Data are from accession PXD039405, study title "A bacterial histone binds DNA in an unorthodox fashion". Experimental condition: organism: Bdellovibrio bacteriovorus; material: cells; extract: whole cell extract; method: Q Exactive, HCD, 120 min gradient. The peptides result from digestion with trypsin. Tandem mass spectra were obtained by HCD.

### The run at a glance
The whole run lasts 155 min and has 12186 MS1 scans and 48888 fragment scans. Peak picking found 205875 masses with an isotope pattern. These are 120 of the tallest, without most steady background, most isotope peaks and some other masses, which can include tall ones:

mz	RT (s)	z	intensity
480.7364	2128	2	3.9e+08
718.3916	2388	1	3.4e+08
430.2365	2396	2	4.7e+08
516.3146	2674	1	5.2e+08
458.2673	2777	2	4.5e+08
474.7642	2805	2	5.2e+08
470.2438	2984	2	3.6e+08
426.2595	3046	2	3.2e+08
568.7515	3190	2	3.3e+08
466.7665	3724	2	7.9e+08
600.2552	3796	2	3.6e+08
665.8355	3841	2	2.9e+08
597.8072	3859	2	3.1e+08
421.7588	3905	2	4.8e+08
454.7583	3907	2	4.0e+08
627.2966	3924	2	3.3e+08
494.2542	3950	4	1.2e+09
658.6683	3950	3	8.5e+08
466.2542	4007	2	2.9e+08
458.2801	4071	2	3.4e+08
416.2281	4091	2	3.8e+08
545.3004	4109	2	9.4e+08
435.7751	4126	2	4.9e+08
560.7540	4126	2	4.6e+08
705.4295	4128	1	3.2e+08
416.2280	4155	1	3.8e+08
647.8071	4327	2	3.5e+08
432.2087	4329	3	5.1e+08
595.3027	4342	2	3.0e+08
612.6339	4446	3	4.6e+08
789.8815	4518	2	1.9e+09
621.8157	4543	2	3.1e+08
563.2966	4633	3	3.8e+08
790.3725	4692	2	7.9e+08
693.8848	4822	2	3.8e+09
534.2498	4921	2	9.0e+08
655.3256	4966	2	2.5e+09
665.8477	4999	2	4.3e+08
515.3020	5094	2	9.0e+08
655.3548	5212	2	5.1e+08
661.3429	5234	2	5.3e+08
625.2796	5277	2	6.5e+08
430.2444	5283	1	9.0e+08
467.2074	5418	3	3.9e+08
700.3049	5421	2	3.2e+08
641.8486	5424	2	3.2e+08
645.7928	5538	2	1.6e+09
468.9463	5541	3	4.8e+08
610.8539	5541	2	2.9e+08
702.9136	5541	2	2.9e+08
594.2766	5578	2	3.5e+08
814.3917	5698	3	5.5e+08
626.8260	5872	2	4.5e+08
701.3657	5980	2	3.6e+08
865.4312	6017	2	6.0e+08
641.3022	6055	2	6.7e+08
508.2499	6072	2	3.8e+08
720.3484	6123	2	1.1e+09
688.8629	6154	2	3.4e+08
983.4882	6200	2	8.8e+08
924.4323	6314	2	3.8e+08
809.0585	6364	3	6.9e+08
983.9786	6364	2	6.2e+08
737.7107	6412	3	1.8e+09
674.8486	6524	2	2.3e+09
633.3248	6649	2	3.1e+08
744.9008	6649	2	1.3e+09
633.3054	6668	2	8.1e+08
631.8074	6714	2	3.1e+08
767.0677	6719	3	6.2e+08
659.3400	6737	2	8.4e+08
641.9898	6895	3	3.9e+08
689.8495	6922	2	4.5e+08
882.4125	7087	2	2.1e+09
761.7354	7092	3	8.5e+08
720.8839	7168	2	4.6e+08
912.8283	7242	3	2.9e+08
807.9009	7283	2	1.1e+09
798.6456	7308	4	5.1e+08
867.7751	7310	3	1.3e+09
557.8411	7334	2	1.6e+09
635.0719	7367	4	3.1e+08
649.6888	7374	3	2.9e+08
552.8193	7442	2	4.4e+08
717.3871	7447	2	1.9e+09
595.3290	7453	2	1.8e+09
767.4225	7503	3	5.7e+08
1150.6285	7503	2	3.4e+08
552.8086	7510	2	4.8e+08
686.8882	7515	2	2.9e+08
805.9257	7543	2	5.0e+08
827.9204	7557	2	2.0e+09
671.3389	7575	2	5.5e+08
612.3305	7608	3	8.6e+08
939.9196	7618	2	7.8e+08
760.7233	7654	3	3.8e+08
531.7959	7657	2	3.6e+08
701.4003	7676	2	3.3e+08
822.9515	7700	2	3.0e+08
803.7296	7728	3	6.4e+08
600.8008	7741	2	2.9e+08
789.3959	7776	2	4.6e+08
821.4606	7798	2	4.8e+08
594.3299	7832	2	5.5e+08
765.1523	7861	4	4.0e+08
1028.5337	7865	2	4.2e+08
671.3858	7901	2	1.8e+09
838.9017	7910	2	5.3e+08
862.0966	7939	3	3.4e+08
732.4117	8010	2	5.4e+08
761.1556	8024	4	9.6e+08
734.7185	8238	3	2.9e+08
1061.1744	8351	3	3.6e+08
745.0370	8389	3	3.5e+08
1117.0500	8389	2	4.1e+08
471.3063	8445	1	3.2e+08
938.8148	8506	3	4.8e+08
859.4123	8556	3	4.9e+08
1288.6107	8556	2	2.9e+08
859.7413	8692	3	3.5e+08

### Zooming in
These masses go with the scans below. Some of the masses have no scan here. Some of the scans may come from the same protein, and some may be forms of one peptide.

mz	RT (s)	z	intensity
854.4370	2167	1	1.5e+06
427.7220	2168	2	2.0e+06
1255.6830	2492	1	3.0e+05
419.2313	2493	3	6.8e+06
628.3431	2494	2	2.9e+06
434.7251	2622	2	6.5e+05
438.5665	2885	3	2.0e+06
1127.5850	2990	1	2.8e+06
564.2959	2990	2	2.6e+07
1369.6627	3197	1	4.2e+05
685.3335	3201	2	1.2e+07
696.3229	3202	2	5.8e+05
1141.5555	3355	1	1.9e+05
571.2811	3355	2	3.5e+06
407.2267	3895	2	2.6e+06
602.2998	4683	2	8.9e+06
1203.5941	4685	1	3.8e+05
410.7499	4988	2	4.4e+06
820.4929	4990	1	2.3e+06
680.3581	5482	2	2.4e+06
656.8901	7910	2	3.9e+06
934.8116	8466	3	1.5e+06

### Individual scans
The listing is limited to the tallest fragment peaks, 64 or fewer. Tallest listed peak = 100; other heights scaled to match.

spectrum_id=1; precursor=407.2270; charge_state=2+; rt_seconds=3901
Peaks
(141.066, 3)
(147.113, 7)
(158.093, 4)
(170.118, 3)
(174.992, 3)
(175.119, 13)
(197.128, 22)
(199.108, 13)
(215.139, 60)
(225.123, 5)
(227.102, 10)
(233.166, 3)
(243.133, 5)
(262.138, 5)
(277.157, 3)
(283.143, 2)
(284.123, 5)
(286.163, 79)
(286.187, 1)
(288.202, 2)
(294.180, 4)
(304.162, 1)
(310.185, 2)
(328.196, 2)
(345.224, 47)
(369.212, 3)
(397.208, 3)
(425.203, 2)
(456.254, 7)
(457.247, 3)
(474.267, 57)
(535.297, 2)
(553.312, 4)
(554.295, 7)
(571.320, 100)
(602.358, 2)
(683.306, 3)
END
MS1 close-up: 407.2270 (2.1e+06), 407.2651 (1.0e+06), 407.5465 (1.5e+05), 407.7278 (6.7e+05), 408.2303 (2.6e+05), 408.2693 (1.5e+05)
Putative peptide: ELPEGLR 0.99
Protein: Type II secretion system protein GspH (Bd1590, Q6MMN6)
Peak annotations: 158.093: y1-NH3 | 175.119: y1 | 199.108: int(PE-CO) | 215.139: a2 | 225.123: b2-H2O | 227.102: int(PE) | 243.133: b2 | 277.157: y5-H2O++ | 284.123: int(PEG) | 286.163: y5++ | 288.202: y2 | 328.196: y3-NH3 | 345.224: y3 | 397.208: int(LPEG) | 456.254: y4-H2O | 474.267: y4 | 553.312: y5-H2O | 554.295: y5-NH3 | 571.320: y5

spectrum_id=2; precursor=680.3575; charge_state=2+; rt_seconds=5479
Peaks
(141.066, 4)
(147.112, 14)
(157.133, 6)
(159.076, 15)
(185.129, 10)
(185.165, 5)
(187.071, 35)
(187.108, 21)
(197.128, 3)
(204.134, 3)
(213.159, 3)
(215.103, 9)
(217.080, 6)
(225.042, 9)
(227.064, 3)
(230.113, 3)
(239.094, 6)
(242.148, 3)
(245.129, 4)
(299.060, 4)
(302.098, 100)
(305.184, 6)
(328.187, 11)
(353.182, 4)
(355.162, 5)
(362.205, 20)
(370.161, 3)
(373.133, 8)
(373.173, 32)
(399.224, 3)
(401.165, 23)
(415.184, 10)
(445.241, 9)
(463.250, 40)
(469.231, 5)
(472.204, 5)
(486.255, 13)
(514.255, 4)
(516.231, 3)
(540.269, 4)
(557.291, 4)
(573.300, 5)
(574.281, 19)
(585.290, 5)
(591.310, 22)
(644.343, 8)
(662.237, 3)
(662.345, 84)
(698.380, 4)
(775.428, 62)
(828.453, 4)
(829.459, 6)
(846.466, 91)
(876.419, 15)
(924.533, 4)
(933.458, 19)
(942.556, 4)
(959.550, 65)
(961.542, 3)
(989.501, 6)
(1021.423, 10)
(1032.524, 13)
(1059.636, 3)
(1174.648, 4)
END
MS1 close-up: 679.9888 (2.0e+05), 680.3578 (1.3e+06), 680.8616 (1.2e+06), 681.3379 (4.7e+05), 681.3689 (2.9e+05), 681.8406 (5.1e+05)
Putative peptide: GEDVLAIAQTGTGK 0.99
Protein: Putative ATP-dependent RNA helicase (rhlE, Q6MQX8)
Peak annotations: 147.112: y1 | 157.133: int(LA-CO) | 159.076: a2 | 185.129: int(LA) | 185.165: int(VL-CO) | 187.071: b2 | 187.108: y2-NH3 | 204.134: y2 | 213.159: int(VL) | 215.103: int(DV) | 230.113: int(QT) | 302.098: b3 | 305.184: y3 | 328.187: int(DVL) | 362.205: y4 | 373.173: a4 | 399.224: int(DVLA) | 401.165: b4 | 445.241: y5-H2O | 463.250: y5 | 486.255: a5 | 514.255: b5 | 557.291: a6 | 573.300: y6-H2O | 574.281: y6-NH3 | 585.290: b6 | 591.310: y6 | 644.343: y7-H2O | 662.345: y7 | 698.380: b7 | 775.428: y8 | 828.453: y9-H2O | 846.466: y9 | 959.550: y10

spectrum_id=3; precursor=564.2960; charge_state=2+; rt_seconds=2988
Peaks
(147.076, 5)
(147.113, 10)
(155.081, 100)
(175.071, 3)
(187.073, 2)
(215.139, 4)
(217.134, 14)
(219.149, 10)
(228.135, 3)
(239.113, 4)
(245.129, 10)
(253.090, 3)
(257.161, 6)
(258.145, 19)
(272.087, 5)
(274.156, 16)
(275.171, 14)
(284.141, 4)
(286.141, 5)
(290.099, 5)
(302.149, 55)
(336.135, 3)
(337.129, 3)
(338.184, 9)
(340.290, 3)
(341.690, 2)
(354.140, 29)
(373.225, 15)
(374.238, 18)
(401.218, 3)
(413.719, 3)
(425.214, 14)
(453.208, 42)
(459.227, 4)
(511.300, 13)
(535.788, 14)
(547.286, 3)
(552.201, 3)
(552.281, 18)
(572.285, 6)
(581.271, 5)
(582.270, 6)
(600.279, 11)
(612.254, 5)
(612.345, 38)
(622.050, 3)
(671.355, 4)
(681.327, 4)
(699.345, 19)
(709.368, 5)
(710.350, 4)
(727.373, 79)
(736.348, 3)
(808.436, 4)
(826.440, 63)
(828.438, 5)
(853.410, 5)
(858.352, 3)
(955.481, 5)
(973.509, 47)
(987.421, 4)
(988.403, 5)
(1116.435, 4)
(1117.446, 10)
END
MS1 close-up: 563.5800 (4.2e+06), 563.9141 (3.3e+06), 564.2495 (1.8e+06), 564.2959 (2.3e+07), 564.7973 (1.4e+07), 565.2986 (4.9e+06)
Putative peptide: GPFVDTHVQK 0.99
Protein: Small ribosomal subunit protein uS19 (rpsS, Q6MJ18)
Peak annotations: 147.113: y1 | 155.081: b2 | 217.134: int(PF-CO) | 228.135: int(VQ) | 239.113: int(TH) | 245.129: int(PF) | 257.161: y2-H2O | 258.145: y2-NH3 | 274.156: a3 | 275.171: y2 | 284.141: b3-H2O | 302.149: b3 | 338.184: int(THV) | 354.140: int(DTH) | 373.225: a4 | 374.238: y3 | 401.218: b4 | 413.719: y7++ | 453.208: int(VDTH) | 511.300: y4 | 535.788: y9++ | 612.345: y5 | 709.368: y6-H2O | 710.350: y6-NH3 | 727.373: y6 | 808.436: y7-H2O | 826.440: y7 | 973.509: y8

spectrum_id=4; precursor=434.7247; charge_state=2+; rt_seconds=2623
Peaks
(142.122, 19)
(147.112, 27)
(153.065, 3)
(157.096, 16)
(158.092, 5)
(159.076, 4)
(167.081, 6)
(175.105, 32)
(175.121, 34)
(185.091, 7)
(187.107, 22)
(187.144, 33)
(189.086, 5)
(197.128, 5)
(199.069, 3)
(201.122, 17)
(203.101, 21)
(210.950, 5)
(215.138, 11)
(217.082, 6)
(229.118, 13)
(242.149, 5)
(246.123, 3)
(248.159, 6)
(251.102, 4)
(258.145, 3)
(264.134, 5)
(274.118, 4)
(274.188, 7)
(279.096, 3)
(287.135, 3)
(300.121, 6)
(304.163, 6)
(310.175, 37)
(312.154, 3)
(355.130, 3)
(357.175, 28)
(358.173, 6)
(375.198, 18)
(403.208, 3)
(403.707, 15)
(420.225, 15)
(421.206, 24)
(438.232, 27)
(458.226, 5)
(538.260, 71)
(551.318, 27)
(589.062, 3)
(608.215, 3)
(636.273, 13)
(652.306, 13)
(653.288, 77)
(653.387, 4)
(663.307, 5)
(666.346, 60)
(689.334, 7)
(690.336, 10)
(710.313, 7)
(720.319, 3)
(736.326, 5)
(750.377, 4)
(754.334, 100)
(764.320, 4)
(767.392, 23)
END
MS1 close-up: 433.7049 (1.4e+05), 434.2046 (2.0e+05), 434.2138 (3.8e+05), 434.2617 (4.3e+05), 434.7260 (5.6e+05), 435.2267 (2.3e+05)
Putative peptide: TTDIQYK 0.99
Protein: Putative ATP-dependent RNA helicase (rhlE, Q6MQX8)
Peak annotations: 147.112: y1 | 175.105: a2 | 185.091: b2-H2O | 203.101: b2 | 300.121: b3-H2O | 310.175: y2 | 357.175: int(DIQ) | 375.198: y6-H2O++ | 420.225: y3-H2O | 421.206: y3-NH3 | 438.232: y3 | 458.226: int(TDIQ) | 551.318: y4 | 666.346: y5 | 767.392: y6

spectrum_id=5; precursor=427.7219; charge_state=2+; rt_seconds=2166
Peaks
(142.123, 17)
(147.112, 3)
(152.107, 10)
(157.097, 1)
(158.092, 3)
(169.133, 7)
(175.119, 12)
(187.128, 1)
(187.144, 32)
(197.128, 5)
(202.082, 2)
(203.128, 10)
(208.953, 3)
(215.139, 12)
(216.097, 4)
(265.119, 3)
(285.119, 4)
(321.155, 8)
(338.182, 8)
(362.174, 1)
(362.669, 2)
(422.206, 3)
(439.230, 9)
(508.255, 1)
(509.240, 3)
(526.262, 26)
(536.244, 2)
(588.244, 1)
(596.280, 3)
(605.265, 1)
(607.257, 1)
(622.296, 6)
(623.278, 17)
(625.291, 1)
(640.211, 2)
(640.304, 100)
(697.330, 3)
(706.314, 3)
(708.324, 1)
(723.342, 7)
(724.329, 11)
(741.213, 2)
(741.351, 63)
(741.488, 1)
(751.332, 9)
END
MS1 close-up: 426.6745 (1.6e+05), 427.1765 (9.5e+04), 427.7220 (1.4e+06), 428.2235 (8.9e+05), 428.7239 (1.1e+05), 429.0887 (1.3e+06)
Putative peptide: LTNSTYR 0.99
Protein: Type II secretion system protein GspH (Bd1590, Q6MMN6)
Peak annotations: 158.092: y1-NH3 | 175.119: y1 | 187.144: a2 | 197.128: b2-H2O | 202.082: int(NS) | 215.139: b2 | 216.097: int(TN) | 265.119: int(TY) | 321.155: y2-NH3 | 338.182: y2 | 362.174: y6-H2O++ | 362.669: y6-NH3++ | 422.206: y3-NH3 | 439.230: y3 | 508.255: y4-H2O | 509.240: y4-NH3 | 526.262: y4 | 622.296: y5-H2O | 623.278: y5-NH3 | 640.304: y5 | 723.342: y6-H2O | 724.329: y6-NH3 | 741.351: y6

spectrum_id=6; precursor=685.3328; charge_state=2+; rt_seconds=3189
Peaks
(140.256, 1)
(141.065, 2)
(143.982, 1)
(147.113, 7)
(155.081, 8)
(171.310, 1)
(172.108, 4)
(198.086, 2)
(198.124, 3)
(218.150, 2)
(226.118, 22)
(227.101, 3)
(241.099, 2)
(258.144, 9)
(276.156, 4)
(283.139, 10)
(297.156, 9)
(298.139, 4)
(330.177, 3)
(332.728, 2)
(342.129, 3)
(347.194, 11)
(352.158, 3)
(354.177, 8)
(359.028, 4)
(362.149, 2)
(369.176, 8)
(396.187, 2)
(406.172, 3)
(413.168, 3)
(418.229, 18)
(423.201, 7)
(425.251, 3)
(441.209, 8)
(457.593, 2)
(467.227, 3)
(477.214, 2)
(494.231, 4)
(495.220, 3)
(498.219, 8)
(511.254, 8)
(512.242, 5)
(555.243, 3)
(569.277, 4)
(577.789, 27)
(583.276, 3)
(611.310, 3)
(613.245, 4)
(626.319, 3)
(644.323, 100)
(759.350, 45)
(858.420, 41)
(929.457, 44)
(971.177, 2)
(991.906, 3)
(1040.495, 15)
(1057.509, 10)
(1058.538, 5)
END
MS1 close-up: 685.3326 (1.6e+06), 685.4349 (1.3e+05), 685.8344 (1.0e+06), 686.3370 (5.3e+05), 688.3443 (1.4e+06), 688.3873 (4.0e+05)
Putative peptide: ASGPQAVDPEAAEK 0.99
Protein: Type II secretion system protein GspH (Bd1590, Q6MMN6)
Peak annotations: 141.065: b2-H2O | 147.113: y1 | 155.081: int(GP) | 198.086: b3-H2O | 198.124: int(PQ-CO) | 226.118: int(PQ) | 227.101: int(PE) | 258.144: y2-H2O | 276.156: y2 | 283.139: int(GPQ) | 297.156: int(PQA) | 298.139: int(PEA) | 342.129: int(DPE) | 347.194: y3 | 354.177: int(GPQA) | 369.176: int(PEAA) | 413.168: int(DPEA) | 418.229: y4 | 423.201: b5-H2O | 441.209: b5 | 494.231: b6-H2O | 495.220: b6-NH3 | 498.219: int(PEAAE) | 511.254: int(PQAVD) | 512.242: b6 | 569.277: y11-NH3++ | 577.789: y11++ | 611.310: b7 | 626.319: y6-H2O | 644.323: y6 | 759.350: y7 | 858.420: y8 | 929.457: y9 | 1040.495: y10-NH3 | 1057.509: y10

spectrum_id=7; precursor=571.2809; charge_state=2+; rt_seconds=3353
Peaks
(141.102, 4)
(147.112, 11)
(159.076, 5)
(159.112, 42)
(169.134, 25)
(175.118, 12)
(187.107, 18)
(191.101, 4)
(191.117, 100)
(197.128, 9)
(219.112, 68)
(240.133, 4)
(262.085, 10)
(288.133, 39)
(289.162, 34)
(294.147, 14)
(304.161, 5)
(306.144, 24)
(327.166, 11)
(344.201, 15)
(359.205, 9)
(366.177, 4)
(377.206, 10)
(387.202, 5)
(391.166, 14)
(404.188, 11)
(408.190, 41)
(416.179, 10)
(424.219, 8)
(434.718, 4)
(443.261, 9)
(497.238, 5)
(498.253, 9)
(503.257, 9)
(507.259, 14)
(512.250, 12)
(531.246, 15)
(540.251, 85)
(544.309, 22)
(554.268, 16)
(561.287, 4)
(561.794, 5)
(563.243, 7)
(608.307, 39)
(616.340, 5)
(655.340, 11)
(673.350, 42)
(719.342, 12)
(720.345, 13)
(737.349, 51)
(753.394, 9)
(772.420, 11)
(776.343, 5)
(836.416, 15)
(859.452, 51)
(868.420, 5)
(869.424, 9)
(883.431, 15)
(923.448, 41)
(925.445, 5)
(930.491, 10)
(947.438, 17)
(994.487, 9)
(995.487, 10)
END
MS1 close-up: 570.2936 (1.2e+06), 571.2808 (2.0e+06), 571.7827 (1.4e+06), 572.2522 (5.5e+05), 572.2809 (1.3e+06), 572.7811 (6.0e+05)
Putative peptide: FASVETVNM[+15.9949]K 0.99
Protein: Type II secretion system protein GspH (Bd1590, Q6MMN6)
Peak annotations: 147.112: y1 | 159.076: int(AS) | 159.112: int(SV-CO) | 187.107: int(SV) | 191.117: a2 | 219.112: b2 | 262.085: int(NM[+15.9949]) | 288.133: b3-H2O | 294.147: y2 | 306.144: b3 | 387.202: b4-H2O | 391.166: y3-NH3 | 408.190: y3 | 443.261: y4-CH4SO | 507.259: y4 | 544.309: y5-CH4SO | 608.307: y5 | 673.350: y6-CH4SO | 719.342: y6-H2O | 737.349: y6 | 772.420: y7-CH4SO | 836.416: y7 | 859.452: y8-CH4SO | 923.448: y8 | 930.491: y9-CH4SO | 994.487: y9 | 995.487: y9 M+1

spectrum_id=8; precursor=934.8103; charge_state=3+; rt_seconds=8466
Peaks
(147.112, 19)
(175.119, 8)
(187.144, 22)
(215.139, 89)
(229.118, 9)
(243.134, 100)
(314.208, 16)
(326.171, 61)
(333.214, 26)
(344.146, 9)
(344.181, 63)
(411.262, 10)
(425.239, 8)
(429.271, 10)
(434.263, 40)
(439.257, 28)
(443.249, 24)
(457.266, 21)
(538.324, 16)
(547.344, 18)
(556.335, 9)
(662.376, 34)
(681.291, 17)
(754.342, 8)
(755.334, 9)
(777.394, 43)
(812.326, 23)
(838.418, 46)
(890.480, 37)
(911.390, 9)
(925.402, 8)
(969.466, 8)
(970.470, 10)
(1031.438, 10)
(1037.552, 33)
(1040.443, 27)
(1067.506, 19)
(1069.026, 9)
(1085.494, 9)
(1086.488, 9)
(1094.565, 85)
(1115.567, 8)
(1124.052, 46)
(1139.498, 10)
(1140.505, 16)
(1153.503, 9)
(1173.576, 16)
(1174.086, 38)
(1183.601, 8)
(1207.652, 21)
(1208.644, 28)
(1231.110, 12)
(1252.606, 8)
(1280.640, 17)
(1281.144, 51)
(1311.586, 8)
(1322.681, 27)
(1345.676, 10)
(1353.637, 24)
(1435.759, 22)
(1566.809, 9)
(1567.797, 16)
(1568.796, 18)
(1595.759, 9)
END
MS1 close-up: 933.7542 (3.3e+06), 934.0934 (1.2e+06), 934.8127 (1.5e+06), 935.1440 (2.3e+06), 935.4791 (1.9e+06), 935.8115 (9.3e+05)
Putative peptide: IETLVLDEADHMLDLGFIDDITSVK 0.99
Protein: Putative ATP-dependent RNA helicase (rhlE, Q6MQX8)
Peak annotations: 147.112: y1 | 215.139: a2 | 229.118: int(LD) | 243.134: b2 | 314.208: int(TLV) | 326.171: b3-H2O | 333.214: y3 | 344.146: int(IDD) | 344.181: b3 | 429.271: a4 | 434.263: y4 | 439.257: b4-H2O | 443.249: int(ETLV) | 457.266: b4 | 538.324: b5-H2O | 547.344: y5 | 556.335: b5 | 662.376: y6 | 777.394: y7 | 890.480: y8 | 1037.552: y9 | 1067.506: y19++ | 1094.565: y10 | 1124.052: y20++ | 1173.576: y21++ | 1174.086: y21++ M+1 | 1207.652: y11 | 1280.640: y23++ | 1322.681: y12 | 1435.759: y13 | 1566.809: y14 | 1595.759: b14

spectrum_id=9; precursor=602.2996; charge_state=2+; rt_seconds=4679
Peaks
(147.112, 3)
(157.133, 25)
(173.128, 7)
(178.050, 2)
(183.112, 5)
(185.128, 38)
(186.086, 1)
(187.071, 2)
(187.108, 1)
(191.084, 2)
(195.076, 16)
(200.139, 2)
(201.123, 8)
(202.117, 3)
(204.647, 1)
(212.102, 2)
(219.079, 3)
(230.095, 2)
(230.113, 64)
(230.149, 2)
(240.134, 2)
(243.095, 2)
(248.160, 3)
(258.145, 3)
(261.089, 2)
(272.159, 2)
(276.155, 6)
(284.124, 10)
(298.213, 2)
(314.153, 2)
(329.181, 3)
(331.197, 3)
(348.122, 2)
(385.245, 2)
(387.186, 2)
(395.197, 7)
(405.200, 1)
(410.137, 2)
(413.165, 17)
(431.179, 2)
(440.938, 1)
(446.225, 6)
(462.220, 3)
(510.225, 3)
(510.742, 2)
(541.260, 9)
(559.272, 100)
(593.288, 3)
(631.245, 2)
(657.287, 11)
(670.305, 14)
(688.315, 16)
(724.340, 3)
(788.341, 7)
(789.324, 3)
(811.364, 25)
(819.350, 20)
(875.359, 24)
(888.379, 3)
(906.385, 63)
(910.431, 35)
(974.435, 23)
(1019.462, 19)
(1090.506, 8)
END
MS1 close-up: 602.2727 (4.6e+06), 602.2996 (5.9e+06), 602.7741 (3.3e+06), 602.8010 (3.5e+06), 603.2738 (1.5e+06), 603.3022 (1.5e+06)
Putative peptide: LAISMEPGEEK 0.99
Protein: Type II secretion system protein GspH (Bd1590, Q6MMN6)
Peak annotations: 147.112: y1 | 157.133: a2 | 173.128: int(IS-CO) | 183.112: int(IS-H2O) | 185.128: b2 | 187.071: int(GE) | 191.084: int(SM-CO) | 201.123: int(IS) | 219.079: int(SM) | 258.145: y2-H2O | 261.089: int(ME) | 272.159: int(AIS) | 276.155: y2 | 284.124: int(EPG) | 298.213: b3 | 348.122: int(SME) | 385.245: b4 | 387.186: y3-H2O | 405.200: y3 | 413.165: int(EPGE) | 462.220: y4 | 541.260: y5-H2O | 559.272: y5 | 593.288: precursor-H2O++ | 670.305: y6-H2O | 688.315: y6 | 819.350: y7 | 888.379: y8-H2O | 906.385: y8 | 910.431: b9-H2O | 1019.462: y9 | 1090.506: y10
Probable co-eluting peptide: TQVSMFDM[+15.9949]TK, 2+, precursor 602.27. Ions: 230.113: b2 | 248.160: y2 | 329.181: b3 | 395.197: y3 | 510.225: y4 | 657.287: y5 | 875.359: y7 | 974.435: y8

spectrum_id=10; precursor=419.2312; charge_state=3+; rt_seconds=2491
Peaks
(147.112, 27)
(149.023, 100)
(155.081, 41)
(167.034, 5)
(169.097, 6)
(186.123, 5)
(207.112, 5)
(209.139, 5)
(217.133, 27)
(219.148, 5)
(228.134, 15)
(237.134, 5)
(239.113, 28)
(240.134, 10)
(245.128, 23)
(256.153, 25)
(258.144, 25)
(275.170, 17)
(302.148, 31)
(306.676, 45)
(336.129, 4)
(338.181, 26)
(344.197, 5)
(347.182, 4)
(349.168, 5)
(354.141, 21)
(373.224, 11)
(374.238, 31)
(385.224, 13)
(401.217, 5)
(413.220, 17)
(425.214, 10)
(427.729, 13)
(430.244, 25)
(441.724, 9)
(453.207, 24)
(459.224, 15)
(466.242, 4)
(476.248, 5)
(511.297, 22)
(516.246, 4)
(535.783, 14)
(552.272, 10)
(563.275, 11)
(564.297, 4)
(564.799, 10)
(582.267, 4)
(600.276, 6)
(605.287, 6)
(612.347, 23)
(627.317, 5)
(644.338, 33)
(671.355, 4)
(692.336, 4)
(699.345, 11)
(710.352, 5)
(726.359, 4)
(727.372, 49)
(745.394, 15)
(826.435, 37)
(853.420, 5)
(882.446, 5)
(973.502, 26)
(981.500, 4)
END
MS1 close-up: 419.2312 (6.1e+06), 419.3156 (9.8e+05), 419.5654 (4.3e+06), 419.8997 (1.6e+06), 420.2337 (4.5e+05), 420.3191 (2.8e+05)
Against scan 3, this peptide measures about 128.09 Da heavier. Recurring here: scan 3's y2, y3, y4, y5, y6, y7, y8 and y9++. Shifted by that mass: that scan's b3 to 430.244 (b4 here).
Putative peptide: KGPFVDTHVQK 0.99
Protein: Small ribosomal subunit protein uS19 (rpsS, Q6MJ18)
Peak annotations: 147.112: y1 | 155.081: int(GP) | 169.097: b2-NH3 | 186.123: b2 | 207.112: b4-NH3++ | 209.139: int(HV-CO) | 217.133: int(PF-CO) | 228.134: int(VQ) | 237.134: int(HV) | 239.113: int(TH) | 245.128: int(PF) | 256.153: y4++ | 258.144: y2-NH3 | 275.170: y2 | 302.148: int(GPF) | 306.676: y5++ | 336.129: int(DTH-H2O) | 338.181: int(THV) | 344.197: int(PFV) | 354.141: int(DTH) | 374.238: y3 | 401.217: int(GPFV) | 413.220: precursor-H2O+++ | 430.244: b4 | 441.724: b8++ | 453.207: int(VDTH) | 459.224: int(PFVD) | 466.242: int(THVQ) | 511.297: y4 | 535.783: y9++ | 564.297: y10++ | 612.347: y5 | 627.317: b6-NH3 | 644.338: b6 | 710.352: y6-NH3 | 727.372: y6 | 745.394: b7 | 826.435: y7 | 882.446: b8 | 973.502: y8 | 981.500: b9

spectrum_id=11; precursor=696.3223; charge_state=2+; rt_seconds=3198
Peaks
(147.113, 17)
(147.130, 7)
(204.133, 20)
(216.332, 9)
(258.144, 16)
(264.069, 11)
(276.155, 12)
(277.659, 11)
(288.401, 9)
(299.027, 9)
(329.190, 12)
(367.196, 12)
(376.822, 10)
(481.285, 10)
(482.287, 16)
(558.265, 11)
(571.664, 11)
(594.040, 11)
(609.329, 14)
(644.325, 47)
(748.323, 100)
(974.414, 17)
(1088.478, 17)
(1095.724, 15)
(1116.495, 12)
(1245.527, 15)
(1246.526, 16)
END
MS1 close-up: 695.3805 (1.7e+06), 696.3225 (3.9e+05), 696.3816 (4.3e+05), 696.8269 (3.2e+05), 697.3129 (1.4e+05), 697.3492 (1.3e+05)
Putative peptide: ASGPQAVDPEAAEK with a sodium ion in place of a proton (+21.982 Da) (unlocalised) 0.30
Protein: Type II secretion system protein GspH (Bd1590, Q6MMN6), if the peptide is right
Peak annotations: 147.113: y1 | 258.144: y2-H2O | 276.155: y2 | 644.325: y6 | 748.323: b8 | 974.414: b10 | 1116.495: b12 | 1245.527: b13 | 1246.526: b13 M+1

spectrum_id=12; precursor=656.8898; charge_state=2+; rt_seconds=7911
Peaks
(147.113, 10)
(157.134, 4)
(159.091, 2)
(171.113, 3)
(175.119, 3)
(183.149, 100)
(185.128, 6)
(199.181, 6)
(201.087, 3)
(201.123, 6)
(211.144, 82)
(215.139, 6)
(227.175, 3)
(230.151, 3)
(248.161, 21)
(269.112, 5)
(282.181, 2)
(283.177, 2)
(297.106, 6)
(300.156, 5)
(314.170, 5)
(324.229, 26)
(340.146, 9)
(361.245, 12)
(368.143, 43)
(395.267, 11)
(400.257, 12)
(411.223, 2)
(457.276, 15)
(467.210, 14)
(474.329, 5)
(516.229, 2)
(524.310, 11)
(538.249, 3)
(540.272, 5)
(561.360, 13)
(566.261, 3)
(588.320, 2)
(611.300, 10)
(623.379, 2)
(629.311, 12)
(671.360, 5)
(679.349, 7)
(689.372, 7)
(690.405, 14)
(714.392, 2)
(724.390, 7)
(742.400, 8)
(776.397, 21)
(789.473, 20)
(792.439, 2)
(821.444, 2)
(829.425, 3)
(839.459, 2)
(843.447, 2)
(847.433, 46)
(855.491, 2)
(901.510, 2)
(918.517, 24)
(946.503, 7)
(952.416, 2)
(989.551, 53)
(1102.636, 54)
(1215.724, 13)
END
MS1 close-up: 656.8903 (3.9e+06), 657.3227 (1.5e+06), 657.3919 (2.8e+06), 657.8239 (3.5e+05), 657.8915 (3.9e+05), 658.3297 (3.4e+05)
Putative peptide: PLLAEVESLITK 0.99
Protein: Putative ATP-dependent RNA helicase (rhlE, Q6MQX8)
Peak annotations: 147.113: y1 | 157.134: int(LA-CO) | 183.149: a2 | 185.128: int(LA) | 199.181: int(LL-CO) | 201.087: int(AE) | 201.123: int(SL) | 211.144: b2 | 215.139: int(IT) | 227.175: int(LL) | 230.151: y2-H2O | 248.161: y2 | 300.156: int(AEV) | 314.170: int(LAE) | 324.229: b3 | 361.245: y3 | 395.267: b4 | 474.329: y4 | 524.310: b5 | 561.360: y5 | 623.379: b6 | 690.405: y6 | 789.473: y7 | 821.444: b8-H2O | 839.459: b8 | 918.517: y8 | 989.551: y9 | 1102.636: y10 | 1215.724: y11

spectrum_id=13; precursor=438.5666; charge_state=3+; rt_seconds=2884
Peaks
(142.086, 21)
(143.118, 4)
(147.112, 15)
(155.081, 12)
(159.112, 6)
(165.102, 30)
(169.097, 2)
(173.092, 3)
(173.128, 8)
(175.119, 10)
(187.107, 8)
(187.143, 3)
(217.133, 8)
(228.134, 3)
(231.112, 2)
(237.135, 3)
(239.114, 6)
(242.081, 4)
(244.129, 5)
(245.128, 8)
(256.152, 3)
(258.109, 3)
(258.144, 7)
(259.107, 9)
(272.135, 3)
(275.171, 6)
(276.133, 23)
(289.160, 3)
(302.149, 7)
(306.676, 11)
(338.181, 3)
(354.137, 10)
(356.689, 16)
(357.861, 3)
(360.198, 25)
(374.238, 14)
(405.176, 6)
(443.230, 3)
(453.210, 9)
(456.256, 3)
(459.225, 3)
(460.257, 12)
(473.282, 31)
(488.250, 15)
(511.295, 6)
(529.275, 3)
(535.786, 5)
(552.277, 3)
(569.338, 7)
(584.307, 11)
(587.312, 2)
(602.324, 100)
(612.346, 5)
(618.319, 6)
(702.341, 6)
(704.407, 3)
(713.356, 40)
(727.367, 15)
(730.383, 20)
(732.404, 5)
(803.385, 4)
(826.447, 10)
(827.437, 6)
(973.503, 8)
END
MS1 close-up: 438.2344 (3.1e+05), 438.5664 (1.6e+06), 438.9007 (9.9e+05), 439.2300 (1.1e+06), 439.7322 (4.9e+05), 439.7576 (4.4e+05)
Compared with scan 10, the neutral mass is about 58.01 Da heavier. The peaks in common include that scan's y4, y4++, y5, y5++, y6, y7, y8 and y9++. Moved by the same mass: scan 10's b2 to 244.129, b4 to 488.250, b6 to 702.341, b7 to 803.385.
Putative peptide: K[+58.0055]GPFVDTHVQK 0.75
Protein: Small ribosomal subunit protein uS19 (rpsS, Q6MJ18), if the peptide is right
Peak annotations: 147.112: y1 | 159.112: a1 | 244.129: b2 | 256.152: y4++ | 258.144: y2-NH3 | 275.171: y2 | 302.149: int(GPF) | 306.676: y5++ | 338.181: int(THV) | 354.137: int(DTH) | 374.238: y3 | 453.210: int(VDTH) | 459.225: int(PFVD) | 460.257: a4 | 488.250: b4 | 511.295: y4 | 535.786: y9++ | 587.312: b5 | 612.346: y5 | 702.341: b6 | 727.367: y6 | 803.385: b7 | 826.447: y7 | 973.503: y8

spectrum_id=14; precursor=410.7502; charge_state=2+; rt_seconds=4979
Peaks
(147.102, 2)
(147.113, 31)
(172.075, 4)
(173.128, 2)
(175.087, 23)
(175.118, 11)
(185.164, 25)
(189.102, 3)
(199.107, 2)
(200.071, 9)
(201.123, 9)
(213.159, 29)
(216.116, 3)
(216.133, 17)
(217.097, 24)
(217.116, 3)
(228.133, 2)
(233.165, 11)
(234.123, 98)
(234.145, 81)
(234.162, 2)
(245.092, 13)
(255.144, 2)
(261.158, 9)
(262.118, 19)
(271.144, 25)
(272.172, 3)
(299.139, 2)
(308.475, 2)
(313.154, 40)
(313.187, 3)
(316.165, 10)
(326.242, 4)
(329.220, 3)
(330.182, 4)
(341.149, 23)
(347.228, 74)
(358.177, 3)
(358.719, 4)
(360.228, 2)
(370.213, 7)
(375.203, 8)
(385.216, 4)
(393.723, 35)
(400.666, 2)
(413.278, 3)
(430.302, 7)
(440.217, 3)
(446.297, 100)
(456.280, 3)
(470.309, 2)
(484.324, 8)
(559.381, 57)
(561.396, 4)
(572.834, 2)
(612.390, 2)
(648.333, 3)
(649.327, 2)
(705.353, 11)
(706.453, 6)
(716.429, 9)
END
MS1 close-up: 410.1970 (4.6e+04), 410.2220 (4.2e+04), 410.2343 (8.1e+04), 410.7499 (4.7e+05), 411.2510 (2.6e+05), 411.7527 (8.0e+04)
Putative peptide: NFIVLSK 0.99
Protein: Type II secretion system protein GspH (Bd1590, Q6MMN6)
Peak annotations: 147.113: y1 | 173.128: int(LS-CO) | 185.164: int(IV-CO) | 201.123: int(LS) | 213.159: int(IV) | 216.133: y2-H2O | 217.116: y2-NH3 | 233.165: int(FI-CO) | 234.123: a2 | 234.145: y2 | 245.092: b2-NH3 | 261.158: int(FI) | 262.118: b2 | 326.242: int(IVL) | 329.220: y3-H2O | 347.228: y3 | 358.177: b3-NH3 | 360.228: int(FIV) | 375.203: b3 | 413.278: int(IVLS) | 446.297: y4 | 559.381: y5 | 706.453: y6

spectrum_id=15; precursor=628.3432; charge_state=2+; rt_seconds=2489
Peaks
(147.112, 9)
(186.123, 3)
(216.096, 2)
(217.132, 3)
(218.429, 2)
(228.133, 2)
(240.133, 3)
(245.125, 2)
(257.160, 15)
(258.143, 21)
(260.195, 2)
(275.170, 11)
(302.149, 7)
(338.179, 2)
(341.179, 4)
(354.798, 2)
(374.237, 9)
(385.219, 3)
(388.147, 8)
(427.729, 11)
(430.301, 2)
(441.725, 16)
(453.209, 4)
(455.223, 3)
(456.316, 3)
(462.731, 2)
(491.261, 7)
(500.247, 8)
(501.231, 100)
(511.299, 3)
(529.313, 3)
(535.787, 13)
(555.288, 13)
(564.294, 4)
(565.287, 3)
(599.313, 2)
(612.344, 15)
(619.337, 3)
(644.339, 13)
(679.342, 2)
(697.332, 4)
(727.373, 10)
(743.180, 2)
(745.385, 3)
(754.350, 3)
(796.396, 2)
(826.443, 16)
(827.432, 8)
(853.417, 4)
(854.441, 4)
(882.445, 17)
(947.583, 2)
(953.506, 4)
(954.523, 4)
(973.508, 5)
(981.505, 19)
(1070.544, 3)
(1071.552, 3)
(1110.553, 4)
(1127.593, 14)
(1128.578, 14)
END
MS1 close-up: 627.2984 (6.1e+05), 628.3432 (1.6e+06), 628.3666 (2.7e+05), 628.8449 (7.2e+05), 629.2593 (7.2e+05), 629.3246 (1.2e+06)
The same neutral mass as scan 10, at another charge and at about the same time. Shared peaks include that scan's y3, y4, y5, y6, y7, y8, y9++ and y10++.
Putative peptide: KGPFVDTHVQK 0.99
Protein: Small ribosomal subunit protein uS19 (rpsS, Q6MJ18)
Peak annotations: 147.112: y1 | 186.123: b2 | 217.132: int(PF-CO) | 228.133: int(VQ) | 245.125: int(PF) | 257.160: y2-H2O | 258.143: y2-NH3 | 275.170: y2 | 302.149: int(GPF) | 338.179: int(THV) | 374.237: y3 | 441.725: b8++ | 453.209: int(VDTH) | 491.261: b9++ | 511.299: y4 | 529.313: b5 | 535.787: y9++ | 555.288: b10++ | 564.294: y10++ | 612.344: y5 | 619.337: precursor-H2O++ | 644.339: b6 | 697.332: int(PFVDTH) | 727.373: y6 | 745.385: b7 | 826.443: y7 | 882.445: b8 | 973.508: y8 | 981.505: b9 | 1110.553: y10-NH3 | 1127.593: y10

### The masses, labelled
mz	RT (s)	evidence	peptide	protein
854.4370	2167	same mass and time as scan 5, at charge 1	LTNSTYR	Type II secretion system protein GspH (Q6MMN6)
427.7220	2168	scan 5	LTNSTYR	Type II secretion system protein GspH (Q6MMN6)
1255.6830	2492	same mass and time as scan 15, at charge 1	KGPFVDTHVQK	rpsS
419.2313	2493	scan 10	KGPFVDTHVQK	rpsS
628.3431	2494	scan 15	KGPFVDTHVQK	rpsS
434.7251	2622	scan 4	TTDIQYK	rhlE
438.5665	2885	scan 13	K[+58.0055]GPFVDTHVQK (uncertain)	rpsS, if the peptide is right
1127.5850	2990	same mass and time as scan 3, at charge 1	GPFVDTHVQK	rpsS
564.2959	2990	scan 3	GPFVDTHVQK	rpsS
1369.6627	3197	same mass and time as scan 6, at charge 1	ASGPQAVDPEAAEK	Type II secretion system protein GspH (Q6MMN6)
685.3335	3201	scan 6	ASGPQAVDPEAAEK	Type II secretion system protein GspH (Q6MMN6)
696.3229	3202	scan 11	ASGPQAVDPEAAEK with a sodium ion in place of a proton (+21.982 Da); the site is not settled (only a guess)	Type II secretion system protein GspH (Q6MMN6), if the peptide is right
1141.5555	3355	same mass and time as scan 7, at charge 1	FASVETVNM[+15.9949]K	Type II secretion system protein GspH (Q6MMN6)
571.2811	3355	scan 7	FASVETVNM[+15.9949]K	Type II secretion system protein GspH (Q6MMN6)
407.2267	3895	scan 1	ELPEGLR	Type II secretion system protein GspH (Q6MMN6)
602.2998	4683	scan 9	LAISMEPGEEK	Type II secretion system protein GspH (Q6MMN6)
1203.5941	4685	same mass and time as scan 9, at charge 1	LAISMEPGEEK	Type II secretion system protein GspH (Q6MMN6)
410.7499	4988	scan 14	NFIVLSK	Type II secretion system protein GspH (Q6MMN6)
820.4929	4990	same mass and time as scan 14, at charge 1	NFIVLSK	Type II secretion system protein GspH (Q6MMN6)
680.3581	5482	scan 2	GEDVLAIAQTGTGK	rhlE
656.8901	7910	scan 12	PLLAEVESLITK	rhlE
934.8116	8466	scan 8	IETLVLDEADHMLDLGFIDDITSVK	rhlE

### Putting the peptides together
- Scans 1, 5, 6, 7, 9 and 14: 6 peptides of Type II secretion system protein GspH (Bd1590, Q6MMN6). These scans cover residues 44-50, 58-75, 81-94 and 120-136 of its 194 residues. Scan 11 may belong here too.
- Scans 2, 4, 8 and 12: 4 peptides of Putative ATP-dependent RNA helicase (rhlE, Q6MQX8). These scans cover residues 24-30, 38-51, 149-173 and 355-366 of its 412 residues.
- Scans 3, 10 and 15: 2 peptides of Small ribosomal subunit protein uS19 (rpsS, Q6MJ18). These scans cover residues 7-17 of its 95 residues. Scan 13 may belong here too.